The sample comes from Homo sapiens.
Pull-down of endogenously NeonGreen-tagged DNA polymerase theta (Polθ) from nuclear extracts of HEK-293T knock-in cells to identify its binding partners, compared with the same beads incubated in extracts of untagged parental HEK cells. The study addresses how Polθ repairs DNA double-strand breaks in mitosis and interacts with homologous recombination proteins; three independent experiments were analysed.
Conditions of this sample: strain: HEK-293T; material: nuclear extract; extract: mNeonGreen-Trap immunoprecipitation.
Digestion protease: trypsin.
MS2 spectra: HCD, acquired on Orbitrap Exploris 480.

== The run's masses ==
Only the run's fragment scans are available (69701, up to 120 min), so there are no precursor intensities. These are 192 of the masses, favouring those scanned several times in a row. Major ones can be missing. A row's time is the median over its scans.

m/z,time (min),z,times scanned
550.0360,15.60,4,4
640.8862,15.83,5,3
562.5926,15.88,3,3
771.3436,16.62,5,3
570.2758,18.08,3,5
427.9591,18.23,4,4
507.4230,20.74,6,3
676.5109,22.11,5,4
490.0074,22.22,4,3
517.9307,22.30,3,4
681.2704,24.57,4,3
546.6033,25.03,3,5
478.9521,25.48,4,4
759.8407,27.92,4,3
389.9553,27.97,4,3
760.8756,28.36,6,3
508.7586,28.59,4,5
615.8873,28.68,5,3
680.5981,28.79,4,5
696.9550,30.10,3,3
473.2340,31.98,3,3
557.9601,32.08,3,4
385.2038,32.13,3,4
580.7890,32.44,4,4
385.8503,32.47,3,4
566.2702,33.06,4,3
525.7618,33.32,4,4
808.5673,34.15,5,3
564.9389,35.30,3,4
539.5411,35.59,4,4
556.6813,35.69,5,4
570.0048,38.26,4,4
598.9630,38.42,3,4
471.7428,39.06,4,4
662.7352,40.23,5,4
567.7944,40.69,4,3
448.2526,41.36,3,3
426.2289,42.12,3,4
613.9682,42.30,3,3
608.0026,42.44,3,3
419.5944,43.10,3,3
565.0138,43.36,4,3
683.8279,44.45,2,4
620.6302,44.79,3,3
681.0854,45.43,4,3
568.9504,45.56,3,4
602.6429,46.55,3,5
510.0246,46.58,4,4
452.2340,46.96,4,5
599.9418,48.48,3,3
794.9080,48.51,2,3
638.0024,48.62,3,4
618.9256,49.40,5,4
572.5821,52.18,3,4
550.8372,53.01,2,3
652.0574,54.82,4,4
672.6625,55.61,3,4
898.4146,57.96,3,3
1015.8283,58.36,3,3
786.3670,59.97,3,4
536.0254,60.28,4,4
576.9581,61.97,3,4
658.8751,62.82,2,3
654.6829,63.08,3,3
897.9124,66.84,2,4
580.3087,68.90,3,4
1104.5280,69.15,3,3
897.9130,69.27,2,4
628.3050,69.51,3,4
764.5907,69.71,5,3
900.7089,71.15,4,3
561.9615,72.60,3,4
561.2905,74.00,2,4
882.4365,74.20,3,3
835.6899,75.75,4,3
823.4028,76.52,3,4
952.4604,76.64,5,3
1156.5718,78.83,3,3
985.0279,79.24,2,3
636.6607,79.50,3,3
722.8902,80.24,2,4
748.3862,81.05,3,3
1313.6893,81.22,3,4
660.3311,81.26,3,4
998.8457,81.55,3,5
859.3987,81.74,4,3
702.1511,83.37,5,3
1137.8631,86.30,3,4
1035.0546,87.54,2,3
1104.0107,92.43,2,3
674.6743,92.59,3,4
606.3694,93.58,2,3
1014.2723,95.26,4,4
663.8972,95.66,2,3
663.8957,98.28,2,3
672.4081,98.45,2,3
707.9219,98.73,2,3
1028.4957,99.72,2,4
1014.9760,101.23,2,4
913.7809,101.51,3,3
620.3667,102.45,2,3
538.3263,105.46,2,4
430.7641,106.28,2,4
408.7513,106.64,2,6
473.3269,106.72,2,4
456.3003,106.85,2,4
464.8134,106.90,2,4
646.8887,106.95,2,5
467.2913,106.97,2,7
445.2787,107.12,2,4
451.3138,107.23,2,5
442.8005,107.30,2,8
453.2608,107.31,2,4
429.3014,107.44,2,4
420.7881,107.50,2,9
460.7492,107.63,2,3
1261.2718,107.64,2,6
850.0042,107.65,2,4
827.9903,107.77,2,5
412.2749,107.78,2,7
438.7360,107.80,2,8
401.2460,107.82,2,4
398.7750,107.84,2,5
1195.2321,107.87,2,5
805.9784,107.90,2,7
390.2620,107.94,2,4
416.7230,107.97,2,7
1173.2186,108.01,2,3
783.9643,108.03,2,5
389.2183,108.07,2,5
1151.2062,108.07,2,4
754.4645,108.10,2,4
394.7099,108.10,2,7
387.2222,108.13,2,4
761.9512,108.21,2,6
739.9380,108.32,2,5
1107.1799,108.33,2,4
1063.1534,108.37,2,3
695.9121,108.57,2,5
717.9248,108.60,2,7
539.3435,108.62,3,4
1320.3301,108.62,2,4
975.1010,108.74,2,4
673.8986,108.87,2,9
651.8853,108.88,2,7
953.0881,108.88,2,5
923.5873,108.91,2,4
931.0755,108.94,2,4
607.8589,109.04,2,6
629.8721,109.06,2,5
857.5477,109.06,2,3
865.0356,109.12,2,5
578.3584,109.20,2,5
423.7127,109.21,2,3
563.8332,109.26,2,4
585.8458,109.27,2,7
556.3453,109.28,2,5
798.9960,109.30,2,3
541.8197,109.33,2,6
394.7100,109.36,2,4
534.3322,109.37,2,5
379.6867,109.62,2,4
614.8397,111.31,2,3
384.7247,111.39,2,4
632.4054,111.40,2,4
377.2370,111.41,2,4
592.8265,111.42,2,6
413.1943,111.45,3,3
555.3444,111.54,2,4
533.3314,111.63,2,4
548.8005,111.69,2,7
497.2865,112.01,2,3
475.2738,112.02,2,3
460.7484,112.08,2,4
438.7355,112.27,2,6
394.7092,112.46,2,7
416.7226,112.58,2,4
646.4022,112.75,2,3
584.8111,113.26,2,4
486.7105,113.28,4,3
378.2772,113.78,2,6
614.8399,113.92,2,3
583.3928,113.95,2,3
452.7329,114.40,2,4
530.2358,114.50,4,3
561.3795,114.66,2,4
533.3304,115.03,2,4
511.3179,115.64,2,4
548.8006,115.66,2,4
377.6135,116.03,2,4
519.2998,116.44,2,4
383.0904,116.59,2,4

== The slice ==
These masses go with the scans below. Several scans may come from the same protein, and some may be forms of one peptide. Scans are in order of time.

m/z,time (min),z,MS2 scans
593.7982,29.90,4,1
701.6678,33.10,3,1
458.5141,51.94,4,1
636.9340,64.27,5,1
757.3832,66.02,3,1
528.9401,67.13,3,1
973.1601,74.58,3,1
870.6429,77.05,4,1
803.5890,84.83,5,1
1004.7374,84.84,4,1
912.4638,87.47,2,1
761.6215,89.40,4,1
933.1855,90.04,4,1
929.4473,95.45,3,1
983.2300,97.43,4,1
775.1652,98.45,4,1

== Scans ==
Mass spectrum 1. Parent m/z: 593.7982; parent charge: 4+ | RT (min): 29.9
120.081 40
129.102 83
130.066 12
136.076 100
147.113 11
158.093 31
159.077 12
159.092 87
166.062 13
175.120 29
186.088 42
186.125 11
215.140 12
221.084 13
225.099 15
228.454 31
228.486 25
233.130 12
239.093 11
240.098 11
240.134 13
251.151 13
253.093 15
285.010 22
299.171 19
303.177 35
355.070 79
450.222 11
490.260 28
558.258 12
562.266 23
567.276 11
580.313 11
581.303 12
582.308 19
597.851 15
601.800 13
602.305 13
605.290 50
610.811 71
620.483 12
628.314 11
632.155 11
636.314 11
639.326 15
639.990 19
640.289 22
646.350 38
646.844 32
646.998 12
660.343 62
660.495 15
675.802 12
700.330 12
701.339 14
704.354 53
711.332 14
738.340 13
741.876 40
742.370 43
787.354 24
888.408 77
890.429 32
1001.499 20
Putative peptide: LRHKEPGSGSGGGVYWVDSQQK
Est. probability: 90%
Protein: Exosome complex component RRP40 (EXOSC3, Q9NQT5)
Annotation: 129.102 (y1-H2O), 136.076 (Imm-Y), 147.113 (y1), 159.092 (Imm-W), 490.260 (y4), 582.308 (b12 2+), 601.800 (b13-H2O 2+), 602.305 (b13-NH3 2+), 605.290 (y5), 610.811 (b13 2+), 628.314 (b18 3+), 660.343 (b14 2+), 704.354 (y6), 741.876 (b15 2+), 890.429 (y7)

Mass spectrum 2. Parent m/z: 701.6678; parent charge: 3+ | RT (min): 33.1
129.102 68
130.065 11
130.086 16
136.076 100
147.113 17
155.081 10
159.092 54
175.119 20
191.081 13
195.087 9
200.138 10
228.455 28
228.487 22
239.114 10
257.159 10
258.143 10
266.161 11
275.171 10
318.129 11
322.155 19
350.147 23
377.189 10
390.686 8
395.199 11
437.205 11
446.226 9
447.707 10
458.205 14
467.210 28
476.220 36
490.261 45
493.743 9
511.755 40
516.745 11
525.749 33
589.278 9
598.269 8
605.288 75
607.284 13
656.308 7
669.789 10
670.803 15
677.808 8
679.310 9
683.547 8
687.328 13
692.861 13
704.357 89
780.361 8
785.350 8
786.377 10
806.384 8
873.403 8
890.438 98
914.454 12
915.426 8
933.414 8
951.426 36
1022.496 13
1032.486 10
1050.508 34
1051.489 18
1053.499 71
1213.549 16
Compared with scan 1, this peptide measures about 269.18 Da lighter. Recurring here: scan 1's y1, y4, y5, y6 and y7. Shifted by that mass, divided by the ion's charge: scan 1's b12 2+ to 447.707 (b10 2+ here), b13 2+ to 476.220 (b11 2+ here), b14 2+ to 525.749 (b12 2+ here), b15 2+ to 607.284 (b13 2+ here).
Putative peptide: HKEPGSGSGGGVYWVDSQQK
Est. probability: 99%
Protein: Exosome complex component RRP40 (EXOSC3, Q9NQT5)
Annotation: 129.102 (y1-H2O), 130.086 (y1-NH3), 136.076 (Imm-Y), 147.113 (y1), 155.081 (internal PG), 159.092 (Imm-W), 257.159 (y2-H2O), 258.143 (y2-NH3), 266.161 (b2), 275.171 (y2), 322.155 (internal YW-CO), 350.147 (internal YW), 377.189 (b3-H2O), 390.686 (b8 2+), 395.199 (b3), 437.205 (y7-NH3 2+), 447.707 (b10 2+), 467.210 (b11-H2O 2+), 476.220 (b11 2+), 490.261 (y4), 516.745 (b12-H2O 2+), 525.749 (b12 2+), 605.288 (y5), 607.284 (b13 2+), 687.328 (y6-NH3), 704.357 (y6), 780.361 (b8), 806.384 (y16 2+), 873.403 (y7-NH3), 890.438 (y7), 933.414 (b11-H2O), 951.426 (b11), 1022.496 (a12), 1032.486 (b12-H2O), 1050.508 (b12), 1053.499 (y8), 1213.549 (b13)

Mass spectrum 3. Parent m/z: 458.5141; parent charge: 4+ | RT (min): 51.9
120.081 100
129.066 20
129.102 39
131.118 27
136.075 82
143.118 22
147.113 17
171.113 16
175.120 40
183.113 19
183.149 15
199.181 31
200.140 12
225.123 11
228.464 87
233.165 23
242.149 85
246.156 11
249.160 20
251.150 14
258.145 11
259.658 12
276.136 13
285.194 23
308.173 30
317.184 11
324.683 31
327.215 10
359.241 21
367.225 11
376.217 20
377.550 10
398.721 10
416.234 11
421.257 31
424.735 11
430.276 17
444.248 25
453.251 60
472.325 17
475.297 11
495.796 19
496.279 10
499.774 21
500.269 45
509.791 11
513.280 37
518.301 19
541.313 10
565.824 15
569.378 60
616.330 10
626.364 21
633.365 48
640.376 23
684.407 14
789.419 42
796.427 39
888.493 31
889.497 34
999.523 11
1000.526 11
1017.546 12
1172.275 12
Putative peptide: RGIPHSLSGLQDPIIAR selected as M+1
Est. probability: 99%
Protein: Kinase D-interacting substrate of 220 kDa (KIDINS220, Q9ULH0)
Annotation: 175.120 (y1), 246.156 (y2), 258.145 (internal LSG), 285.194 (y5 2+), 324.683 (b6 2+), 327.215 (b3), 359.241 (y3), 444.248 (b9-H2O 2+), 453.251 (b9 2+), 472.325 (y4), 509.791 (b10 2+), 569.378 (y5), 626.364 (y12-H2O 2+), 684.407 (y6)

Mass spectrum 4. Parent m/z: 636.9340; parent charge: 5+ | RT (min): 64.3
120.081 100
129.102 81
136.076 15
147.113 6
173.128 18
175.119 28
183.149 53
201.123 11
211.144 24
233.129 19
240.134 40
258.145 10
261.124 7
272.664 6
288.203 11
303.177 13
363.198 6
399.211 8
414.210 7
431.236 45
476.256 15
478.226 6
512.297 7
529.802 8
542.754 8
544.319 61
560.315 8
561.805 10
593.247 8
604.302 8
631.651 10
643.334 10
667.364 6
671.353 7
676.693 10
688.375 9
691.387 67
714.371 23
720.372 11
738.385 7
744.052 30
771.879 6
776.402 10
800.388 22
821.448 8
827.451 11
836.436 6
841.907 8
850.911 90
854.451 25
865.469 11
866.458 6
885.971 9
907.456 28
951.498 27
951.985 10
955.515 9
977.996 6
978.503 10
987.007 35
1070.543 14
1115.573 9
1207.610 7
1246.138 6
Putative peptide: KEPAWRPSGIPEKDLHSVMAPYFLQQR
Est. probability: 90%
Protein: Polyamine-modulated factor 1 (PMF1, Q6P1K2)
Annotation: 120.081 (Imm-F), 136.076 (Imm-Y), 175.119 (y1), 183.149 (internal IP-CO), 211.144 (internal IP), 233.129 (internal PY-CO), 240.134 (b2-H2O), 258.145 (b2), 261.124 (internal PY), 272.664 (y4 2+), 303.177 (y2), 414.210 (y3-NH3), 431.236 (y3), 476.256 (y7 2+), 544.319 (y4), 561.805 (b10 2+), 676.693 (b18 3+), 691.387 (y5), 720.372 (b19 3+), 744.052 (b20 3+), 776.402 (b21 3+), 854.451 (y6), 865.469 (b7), 951.498 (y7), 1115.573 (b20 2+)

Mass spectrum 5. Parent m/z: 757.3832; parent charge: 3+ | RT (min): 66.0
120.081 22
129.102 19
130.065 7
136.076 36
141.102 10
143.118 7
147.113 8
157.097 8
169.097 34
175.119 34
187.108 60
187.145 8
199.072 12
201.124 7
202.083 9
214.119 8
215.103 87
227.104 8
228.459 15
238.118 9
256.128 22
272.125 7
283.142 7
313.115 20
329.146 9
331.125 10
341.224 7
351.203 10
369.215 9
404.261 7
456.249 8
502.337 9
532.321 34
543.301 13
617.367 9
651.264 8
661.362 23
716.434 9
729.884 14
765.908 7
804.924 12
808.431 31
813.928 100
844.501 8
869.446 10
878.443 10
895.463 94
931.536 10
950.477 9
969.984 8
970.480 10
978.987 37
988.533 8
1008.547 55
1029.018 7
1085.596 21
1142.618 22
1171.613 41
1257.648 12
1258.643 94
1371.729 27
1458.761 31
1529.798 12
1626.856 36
Putative peptide: VDVGGSEPASLSYLSFEGATKR
Est. probability: 99%
Protein: Exosome complex component RRP40 (EXOSC3, Q9NQT5)
Annotation: 120.081 (Imm-F), 129.102 (internal VG-CO), 136.076 (Imm-Y), 141.102 (internal PA-CO), 157.097 (internal VG), 169.097 (internal PA), 175.119 (y1), 187.108 (a2), 201.124 (internal SL), 202.083 (internal GGS), 214.119 (internal VGG), 215.103 (b2), 227.104 (internal EP), 238.118 (internal PAS-H2O), 256.128 (internal PAS), 272.125 (internal DVG), 329.146 (internal DVGG), 331.125 (internal GGSE), 369.215 (internal PASL), 404.261 (y3), 456.249 (internal PASLS), 532.321 (y5), 661.362 (y6), 729.884 (y13 2+), 804.924 (y15-H2O 2+), 808.431 (y7), 813.928 (y15 2+), 869.446 (y16-H2O 2+), 878.443 (y16 2+), 895.463 (y8), 950.477 (y18 2+), 969.984 (y19-H2O 2+), 970.480 (y19-NH3 2+), 978.987 (y19 2+), 1008.547 (y9), 1171.613 (y10), 1258.643 (y11), 1371.729 (y12), 1458.761 (y13), 1529.798 (y14), 1626.856 (y15)

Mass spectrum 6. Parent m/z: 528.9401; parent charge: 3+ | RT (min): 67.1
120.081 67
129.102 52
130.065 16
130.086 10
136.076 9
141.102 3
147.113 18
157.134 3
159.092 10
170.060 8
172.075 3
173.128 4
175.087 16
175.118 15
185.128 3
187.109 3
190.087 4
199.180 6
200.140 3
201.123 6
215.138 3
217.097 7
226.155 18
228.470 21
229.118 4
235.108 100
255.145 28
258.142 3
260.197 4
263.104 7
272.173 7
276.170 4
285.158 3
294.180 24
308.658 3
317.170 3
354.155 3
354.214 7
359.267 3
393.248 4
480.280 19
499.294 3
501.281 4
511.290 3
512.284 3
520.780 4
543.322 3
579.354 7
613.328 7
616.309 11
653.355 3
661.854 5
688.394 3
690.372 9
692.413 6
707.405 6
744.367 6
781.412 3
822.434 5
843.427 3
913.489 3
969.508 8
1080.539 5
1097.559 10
Putative peptide: DFPKQFDQVSVFK
Est. probability: 99%
Protein: Zinc finger MYM-type protein 4 (ZMYM4, Q5VZL5)
Annotation: 120.081 (Imm-F), 129.102 (y1-H2O), 130.086 (y1-NH3), 147.113 (y1), 187.109 (internal VS), 226.155 (internal PK), 235.108 (a2), 263.104 (b2), 276.170 (y2-H2O), 294.180 (y2), 308.658 (b5 2+), 354.214 (y6 2+), 393.248 (y3), 480.280 (y4), 501.281 (internal FPKQ), 579.354 (y5), 613.328 (y10 2+), 616.309 (b5), 653.355 (y11-NH3 2+), 661.854 (y11 2+), 690.372 (y6-NH3), 707.405 (y6), 744.367 (internal PKQFDQ), 822.434 (y7), 969.508 (y8), 1080.539 (y9-NH3), 1097.559 (y9)

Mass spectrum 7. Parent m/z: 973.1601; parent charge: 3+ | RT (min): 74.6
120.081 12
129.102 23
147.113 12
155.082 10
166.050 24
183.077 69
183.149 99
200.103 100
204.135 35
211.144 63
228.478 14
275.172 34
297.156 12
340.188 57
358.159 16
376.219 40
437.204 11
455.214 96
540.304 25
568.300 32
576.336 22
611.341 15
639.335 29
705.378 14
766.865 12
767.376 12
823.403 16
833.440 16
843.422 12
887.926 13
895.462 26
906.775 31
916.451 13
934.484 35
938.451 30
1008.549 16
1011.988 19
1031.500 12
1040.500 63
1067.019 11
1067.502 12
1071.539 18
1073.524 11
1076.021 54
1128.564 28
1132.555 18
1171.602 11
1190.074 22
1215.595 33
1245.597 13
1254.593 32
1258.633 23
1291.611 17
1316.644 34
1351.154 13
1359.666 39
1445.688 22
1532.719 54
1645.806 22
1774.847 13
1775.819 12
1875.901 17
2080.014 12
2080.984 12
Against scan 5, this peptide measures about 647.33 Da heavier. The peaks in common include that scan's y8, y9, y10 and y11.
Putative peptide: SGDIFKVDVGGSEPASLSYLSFEGATKR
Est. probability: 60%
Protein: Exosome complex component RRP40 (EXOSC3, Q9NQT5), if the peptide is right
Annotation: 120.081 (Imm-F), 895.462 (y8), 1008.549 (y9), 1011.988 (b20 2+), 1171.602 (y10), 1258.633 (y11), 1291.611 (b13)
Likely also present: AQPLEDLAGFTELSETSGHTQESLTAGK, charge 3, m/z 973.14; its peaks: 147.113 (y1), 200.103 (b2), 204.135 (y2), 275.172 (y3), 297.156 (b3), 376.219 (y4), 576.336 (y6), 705.378 (y7), 934.484 (y9), 1071.539 (y10), 1128.564 (y11), 1215.595 (y12), 1316.644 (y13), 1445.688 (y14), 1532.719 (y15), 1774.847 (y17)

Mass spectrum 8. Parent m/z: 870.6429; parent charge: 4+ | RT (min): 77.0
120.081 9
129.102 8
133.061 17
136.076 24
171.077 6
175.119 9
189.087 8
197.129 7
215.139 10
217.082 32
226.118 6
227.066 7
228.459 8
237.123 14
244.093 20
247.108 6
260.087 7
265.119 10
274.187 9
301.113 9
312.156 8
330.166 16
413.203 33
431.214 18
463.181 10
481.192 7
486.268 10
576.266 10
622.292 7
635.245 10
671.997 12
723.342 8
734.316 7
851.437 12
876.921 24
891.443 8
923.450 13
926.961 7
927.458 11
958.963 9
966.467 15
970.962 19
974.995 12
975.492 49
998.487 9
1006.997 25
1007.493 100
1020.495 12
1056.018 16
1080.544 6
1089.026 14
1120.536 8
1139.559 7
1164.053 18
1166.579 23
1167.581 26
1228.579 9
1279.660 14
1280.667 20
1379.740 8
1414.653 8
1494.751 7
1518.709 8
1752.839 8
Putative peptide: DQGSTYSGDLESEAVSTPHSWEEELNHYALK
Est. probability: 90%
Protein: Zinc finger MYM-type protein 4 (ZMYM4, Q5VZL5)
Annotation: 129.102 (y1-H2O), 136.076 (Imm-Y), 227.066 (b2-NH3), 244.093 (b2), 260.087 (internal SGD), 301.113 (b3), 876.921 (y14 2+), 970.962 (y16 2+), 1020.495 (y17 2+), 1056.018 (y18 2+), 1120.536 (y19 2+), 1164.053 (y20 2+), 1228.579 (y21 2+), 1414.653 (y25 2+), 1518.709 (y12), 1752.839 (y14)
Likely also present: TDITYPAGFM(ox)DVISIDKTGENFR, charge 3, m/z 869.42; its peaks: 175.119 (y1), 217.082 (b2), 330.166 (b3), 431.214 (b4), 622.292 (y5), 723.342 (y6), 851.437 (y7), 966.467 (y8), 1166.579 (y10), 1279.660 (y11)

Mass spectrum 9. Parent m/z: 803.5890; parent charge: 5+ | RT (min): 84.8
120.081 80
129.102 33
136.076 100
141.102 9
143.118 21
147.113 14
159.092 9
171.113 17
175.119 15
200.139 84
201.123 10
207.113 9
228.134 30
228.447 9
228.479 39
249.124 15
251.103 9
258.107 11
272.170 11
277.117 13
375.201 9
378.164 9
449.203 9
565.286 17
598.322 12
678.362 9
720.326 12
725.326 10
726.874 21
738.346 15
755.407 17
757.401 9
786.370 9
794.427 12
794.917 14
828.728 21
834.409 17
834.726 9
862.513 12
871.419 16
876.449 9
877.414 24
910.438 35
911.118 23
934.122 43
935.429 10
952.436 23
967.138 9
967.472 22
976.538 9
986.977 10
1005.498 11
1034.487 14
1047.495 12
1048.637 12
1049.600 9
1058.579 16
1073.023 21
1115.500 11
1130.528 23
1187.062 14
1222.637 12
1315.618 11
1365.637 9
Putative peptide: NIFESFVDYVAVEQLDGDNKYDAGEHGLQEAEKGVK
Est. probability: 90%
Protein: Ubiquitin carboxyl-terminal hydrolase 7 (USP7, Q93009)
Annotation: 120.081 (Imm-F), 129.102 (y1-H2O), 136.076 (Imm-Y), 143.118 (internal VA-CO), 147.113 (y1), 171.113 (internal VA), 200.139 (a2), 228.134 (b2), 249.124 (internal FE-CO), 258.107 (internal EQ), 277.117 (internal FE), 375.201 (b3), 378.164 (internal VDY), 449.203 (internal SFVD), 598.322 (y11 2+), 720.326 (b6-H2O), 726.874 (y14 2+), 738.346 (b6), 834.409 (y23 3+), 877.414 (y24 3+), 910.438 (y25 3+), 934.122 (y26 3+), 952.436 (b8), 967.138 (y27 3+), 967.472 (y27 3+ iso1), 986.977 (y18 2+), 1058.579 (y10), 1073.023 (y20 2+), 1115.500 (b9), 1130.528 (y21 2+), 1187.062 (y22 2+), 1315.618 (y24 2+)

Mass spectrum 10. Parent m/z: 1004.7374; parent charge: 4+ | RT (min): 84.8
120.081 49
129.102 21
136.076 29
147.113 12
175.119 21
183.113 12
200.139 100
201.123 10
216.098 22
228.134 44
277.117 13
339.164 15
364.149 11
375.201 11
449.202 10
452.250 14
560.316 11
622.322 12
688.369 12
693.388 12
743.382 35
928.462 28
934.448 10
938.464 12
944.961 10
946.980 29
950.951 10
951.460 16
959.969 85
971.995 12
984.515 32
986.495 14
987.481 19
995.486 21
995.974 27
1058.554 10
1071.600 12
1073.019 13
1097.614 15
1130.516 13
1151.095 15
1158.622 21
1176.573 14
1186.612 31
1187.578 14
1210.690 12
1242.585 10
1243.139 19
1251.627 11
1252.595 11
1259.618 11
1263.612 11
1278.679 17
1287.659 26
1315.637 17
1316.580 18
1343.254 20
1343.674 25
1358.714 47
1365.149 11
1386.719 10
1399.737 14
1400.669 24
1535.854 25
Putative peptide: NIFESFVDYVAVEQLDGDNKYDAGEHGLQEAEKGVK selected as M+2
Est. probability: 60%
Protein: Ubiquitin carboxyl-terminal hydrolase 7 (USP7, Q93009), if the peptide is right
Annotation: 120.081 (Imm-F), 129.102 (y1-H2O), 136.076 (Imm-Y), 147.113 (y1), 200.139 (a2), 228.134 (b2), 364.149 (internal FES), 375.201 (b3), 449.202 (internal SFVD), 743.382 (y7-NH3), 1073.019 (y20 2+), 1130.516 (y21 2+), 1242.585 (y23-NH3 2+), 1315.637 (y24 2+), 1365.149 (y25 2+), 1400.669 (y26 2+)

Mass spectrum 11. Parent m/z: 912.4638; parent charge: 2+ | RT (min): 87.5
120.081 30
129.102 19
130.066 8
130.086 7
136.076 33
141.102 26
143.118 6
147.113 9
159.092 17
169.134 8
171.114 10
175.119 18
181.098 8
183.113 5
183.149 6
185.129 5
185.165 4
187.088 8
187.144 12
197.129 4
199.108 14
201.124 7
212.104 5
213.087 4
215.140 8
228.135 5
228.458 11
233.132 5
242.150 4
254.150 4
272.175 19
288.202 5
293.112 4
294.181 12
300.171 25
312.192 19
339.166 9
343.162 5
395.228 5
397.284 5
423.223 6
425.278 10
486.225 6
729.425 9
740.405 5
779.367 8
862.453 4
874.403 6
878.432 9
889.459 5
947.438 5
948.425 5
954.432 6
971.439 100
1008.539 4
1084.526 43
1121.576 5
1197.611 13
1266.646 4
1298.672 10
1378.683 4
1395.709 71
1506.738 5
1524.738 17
Putative peptide: IWEPTILPNGYMFSR
Est. probability: 99%
Protein: Zinc finger MYM-type protein 4 (ZMYM4, Q5VZL5)
Annotation: 120.081 (Imm-F), 136.076 (Imm-Y), 159.092 (Imm-W), 171.114 (internal PT-CO), 175.119 (y1), 181.098 (internal PT-H2O), 187.144 (internal TI-CO), 197.129 (internal TI-H2O), 199.108 (internal PT), 212.104 (internal PN), 215.140 (internal TI), 272.175 (a2), 294.181 (internal PTI-H2O), 300.171 (b2), 312.192 (internal PTI), 425.278 (internal PTIL), 486.225 (y8 2+), 740.405 (b6), 874.403 (y7), 971.439 (y8), 1084.526 (y9), 1197.611 (y10), 1266.646 (b11-H2O), 1298.672 (y11), 1378.683 (y12-NH3), 1395.709 (y12), 1506.738 (y13-H2O), 1524.738 (y13)

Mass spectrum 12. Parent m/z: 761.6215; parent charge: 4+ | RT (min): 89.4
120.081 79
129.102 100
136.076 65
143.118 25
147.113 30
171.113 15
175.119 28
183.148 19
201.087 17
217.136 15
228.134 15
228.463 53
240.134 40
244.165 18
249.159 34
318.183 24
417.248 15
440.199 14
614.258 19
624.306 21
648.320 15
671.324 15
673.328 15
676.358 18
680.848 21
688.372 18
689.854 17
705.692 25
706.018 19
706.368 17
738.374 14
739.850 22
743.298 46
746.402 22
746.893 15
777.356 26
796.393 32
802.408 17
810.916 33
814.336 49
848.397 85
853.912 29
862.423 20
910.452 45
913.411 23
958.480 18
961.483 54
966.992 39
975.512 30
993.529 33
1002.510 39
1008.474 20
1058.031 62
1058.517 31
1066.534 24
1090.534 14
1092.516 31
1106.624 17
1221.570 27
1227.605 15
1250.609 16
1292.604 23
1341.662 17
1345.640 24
Putative peptide: EKLPTHPFEADLLEMAEMIAEDEEKK
Est. probability: 90%
Protein: Zinc finger MYM-type protein 4 (ZMYM4, Q5VZL5)
Annotation: 120.081 (Imm-F), 129.102 (y1-H2O), 147.113 (y1), 240.134 (b2-H2O), 624.306 (b11-H2O 2+), 648.320 (y5), 680.848 (b12-H2O 2+), 688.372 (b6-H2O), 689.854 (b12 2+), 746.402 (b13 2+), 777.356 (y6), 802.408 (b14-NH3 2+), 810.916 (b14 2+), 848.397 (y7), 961.483 (y8), 1092.516 (y9), 1221.570 (y10), 1292.604 (y11)

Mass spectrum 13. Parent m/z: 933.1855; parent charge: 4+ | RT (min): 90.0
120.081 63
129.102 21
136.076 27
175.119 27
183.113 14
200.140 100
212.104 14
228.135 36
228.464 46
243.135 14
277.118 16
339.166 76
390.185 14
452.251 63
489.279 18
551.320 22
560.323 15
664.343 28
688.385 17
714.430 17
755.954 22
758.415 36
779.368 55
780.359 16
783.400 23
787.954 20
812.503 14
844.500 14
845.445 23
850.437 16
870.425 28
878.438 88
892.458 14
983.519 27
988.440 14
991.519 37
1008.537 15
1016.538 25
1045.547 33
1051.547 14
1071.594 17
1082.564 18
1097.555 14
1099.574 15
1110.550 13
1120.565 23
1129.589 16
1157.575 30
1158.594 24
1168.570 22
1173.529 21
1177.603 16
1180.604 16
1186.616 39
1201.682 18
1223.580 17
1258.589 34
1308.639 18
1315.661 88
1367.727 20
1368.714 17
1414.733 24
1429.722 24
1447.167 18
Compared with scan 9, the neutral mass is about 284.20 Da lighter. The peaks in common include scan 9's b2. Shifted by that mass, divided by the ion's charge: that scan's y21 2+ to 988.440 (y18 2+ here), y24 2+ to 1173.529 (y21 2+ here).
Putative peptide: NIFESFVDYVAVEQLDGDNKYDAGEHGLQEAEK
Est. probability: 60%
Protein: Ubiquitin carboxyl-terminal hydrolase 7 (USP7, Q93009), if the peptide is right
Annotation: 120.081 (Imm-F), 129.102 (y1-H2O), 136.076 (Imm-Y), 200.140 (a2), 228.135 (b2), 390.185 (y11 3+), 779.368 (y14-NH3 2+), 988.440 (y18 2+), 1168.570 (y11), 1173.529 (y21 2+), 1258.589 (y23 2+), 1447.167 (y26 2+)

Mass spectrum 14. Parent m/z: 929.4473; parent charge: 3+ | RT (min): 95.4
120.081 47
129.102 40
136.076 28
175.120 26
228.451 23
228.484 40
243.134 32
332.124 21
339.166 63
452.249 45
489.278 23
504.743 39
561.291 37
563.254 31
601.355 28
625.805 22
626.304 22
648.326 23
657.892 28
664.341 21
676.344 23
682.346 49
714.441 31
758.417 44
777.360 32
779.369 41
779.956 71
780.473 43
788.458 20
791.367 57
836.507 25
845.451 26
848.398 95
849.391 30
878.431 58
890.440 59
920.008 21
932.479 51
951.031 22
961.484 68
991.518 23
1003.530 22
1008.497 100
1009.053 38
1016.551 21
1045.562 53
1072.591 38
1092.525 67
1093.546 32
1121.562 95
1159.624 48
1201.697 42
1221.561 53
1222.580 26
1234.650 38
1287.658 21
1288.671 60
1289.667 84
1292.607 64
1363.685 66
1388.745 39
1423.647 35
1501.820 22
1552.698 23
Against scan 12, the neutral mass is about 257.14 Da lighter. Recurring here: that scan's y5, y6, y7, y8, y9, y10 and y11. Moved by the same mass, divided by the ion's charge: that scan's b12 2+ to 561.291 (b10 2+ here), b14 2+ to 682.346 (b12 2+ here).
Putative peptide: LPTHPFEADLLEMAEMIAEDEEKK
Est. probability: 90%
Protein: Zinc finger MYM-type protein 4 (ZMYM4, Q5VZL5)
Annotation: 120.081 (Imm-F), 129.102 (y1-H2O), 504.743 (b9 2+), 561.291 (b10 2+), 648.326 (y5), 682.346 (b12 2+), 777.360 (y6), 848.398 (y7), 961.484 (y8), 1008.497 (b9), 1092.525 (y9), 1121.562 (b10), 1221.561 (y10), 1234.650 (b11), 1292.607 (y11), 1363.685 (b12), 1423.647 (y12), 1552.698 (y13)

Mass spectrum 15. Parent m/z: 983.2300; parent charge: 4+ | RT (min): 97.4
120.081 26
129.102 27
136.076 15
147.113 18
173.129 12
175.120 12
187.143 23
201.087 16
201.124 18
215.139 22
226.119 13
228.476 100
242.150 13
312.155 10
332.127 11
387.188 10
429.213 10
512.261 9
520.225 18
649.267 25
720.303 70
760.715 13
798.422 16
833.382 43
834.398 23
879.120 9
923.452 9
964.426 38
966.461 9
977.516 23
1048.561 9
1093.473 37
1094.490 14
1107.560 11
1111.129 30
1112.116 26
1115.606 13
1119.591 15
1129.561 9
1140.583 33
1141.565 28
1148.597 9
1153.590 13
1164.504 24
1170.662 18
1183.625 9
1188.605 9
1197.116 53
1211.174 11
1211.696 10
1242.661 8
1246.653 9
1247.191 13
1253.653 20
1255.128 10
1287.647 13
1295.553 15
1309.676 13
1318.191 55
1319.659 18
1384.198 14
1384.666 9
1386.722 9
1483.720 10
Putative peptide: VTESIEDIKEKLPTHPFEADLLEMAEMIAEDEEK
Est. probability: 90%
Protein: Zinc finger MYM-type protein 4 (ZMYM4, Q5VZL5)
Annotation: 120.081 (Imm-F), 129.102 (y1-H2O), 147.113 (y1), 173.129 (a2), 201.087 (internal EA), 201.124 (b2), 312.155 (b3-H2O), 332.127 (internal EMA), 387.188 (y3-H2O), 520.225 (y4), 649.267 (y5), 720.303 (y6), 760.715 (b20 3+), 798.422 (b21 3+), 833.382 (y7), 879.120 (b23 3+), 964.426 (y8), 1093.473 (y9), 1140.583 (b20 2+), 1164.504 (y10), 1188.605 (b21-NH3 2+), 1197.116 (b21 2+), 1253.653 (b22 2+), 1295.553 (y11), 1309.676 (b23-NH3 2+), 1318.191 (b23 2+), 1384.666 (y24-H2O 2+), 1483.720 (b26 2+)

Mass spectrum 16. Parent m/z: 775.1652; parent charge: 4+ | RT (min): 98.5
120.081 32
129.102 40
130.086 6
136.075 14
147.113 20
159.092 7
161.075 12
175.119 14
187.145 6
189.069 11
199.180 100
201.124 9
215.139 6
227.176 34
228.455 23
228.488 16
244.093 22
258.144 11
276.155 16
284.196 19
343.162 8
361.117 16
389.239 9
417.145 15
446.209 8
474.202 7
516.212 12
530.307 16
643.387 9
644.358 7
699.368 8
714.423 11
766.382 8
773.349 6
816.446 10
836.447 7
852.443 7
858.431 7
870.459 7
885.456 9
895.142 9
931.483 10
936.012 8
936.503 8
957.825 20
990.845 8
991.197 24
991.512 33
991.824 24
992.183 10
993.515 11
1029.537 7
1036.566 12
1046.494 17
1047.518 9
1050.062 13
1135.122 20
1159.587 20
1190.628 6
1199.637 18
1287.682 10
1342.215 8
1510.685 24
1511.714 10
Putative peptide: LLGMGDIEGLIDKVNELKLDDNEALIEK
Est. probability: 99%
Protein: Signal recognition particle subunit SRP54 (SRP54, P61011)
Annotation: 129.102 (y1-H2O), 130.086 (y1-NH3), 147.113 (y1), 161.075 (internal GM-CO), 189.069 (internal GM), 199.180 (a2), 227.176 (b2), 244.093 (internal NE), 258.144 (y2-H2O), 276.155 (y2), 284.196 (b3), 343.162 (internal VNE), 361.117 (internal GMGD), 389.239 (y3), 816.446 (y7), 895.142 (y24 3+), 931.483 (y8), 936.012 (y16 2+), 957.825 (y26 3+), 993.515 (y17 2+), 1046.494 (y9), 1050.062 (y18 2+), 1135.122 (y20 2+), 1159.587 (y10), 1190.628 (y21-H2O 2+), 1199.637 (y21 2+), 1287.682 (y11), 1342.215 (y24 2+)

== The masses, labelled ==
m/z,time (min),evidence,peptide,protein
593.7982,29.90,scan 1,LRHKEPGSGSGGGVYWVDSQQK,EXOSC3
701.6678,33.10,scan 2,HKEPGSGSGGGVYWVDSQQK,EXOSC3
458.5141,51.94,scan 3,RGIPHSLSGLQDPIIAR selected as M+1,KIDINS220
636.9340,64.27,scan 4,KEPAWRPSGIPEKDLHSVMAPYFLQQR,PMF1
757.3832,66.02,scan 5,VDVGGSEPASLSYLSFEGATKR,EXOSC3
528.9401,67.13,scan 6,DFPKQFDQVSVFK,ZMYM4
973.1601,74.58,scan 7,SGDIFKVDVGGSEPASLSYLSFEGATKR (uncertain),"EXOSC3, if the peptide is right"
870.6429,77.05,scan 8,DQGSTYSGDLESEAVSTPHSWEEELNHYALK,ZMYM4
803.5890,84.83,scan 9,NIFESFVDYVAVEQLDGDNKYDAGEHGLQEAEKGVK,USP7
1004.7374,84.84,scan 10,NIFESFVDYVAVEQLDGDNKYDAGEHGLQEAEKGVK selected as M+2 (uncertain),"USP7, if the peptide is right"
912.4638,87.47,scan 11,IWEPTILPNGYMFSR,ZMYM4
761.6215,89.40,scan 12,EKLPTHPFEADLLEMAEMIAEDEEKK,ZMYM4
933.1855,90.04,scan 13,NIFESFVDYVAVEQLDGDNKYDAGEHGLQEAEK (uncertain),"USP7, if the peptide is right"
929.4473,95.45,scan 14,LPTHPFEADLLEMAEMIAEDEEKK,ZMYM4
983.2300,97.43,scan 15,VTESIEDIKEKLPTHPFEADLLEMAEMIAEDEEK,ZMYM4
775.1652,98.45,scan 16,LLGMGDIEGLIDKVNELKLDDNEALIEK,SRP54

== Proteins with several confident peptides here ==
- Scans 1, 2 and 5: 3 peptides of Exosome complex component RRP40 (EXOSC3, Q9NQT5). These scans cover residues 86-107 and 131-152 of its 275 residues. Scan 7 may belong here too.
- Scans 6, 8, 11, 12, 14 and 15: 6 peptides of Zinc finger MYM-type protein 4 (ZMYM4, Q5VZL5). These scans cover residues 137-149, 1027-1061, 1085-1115 and 1345-1359 of its 1548 residues.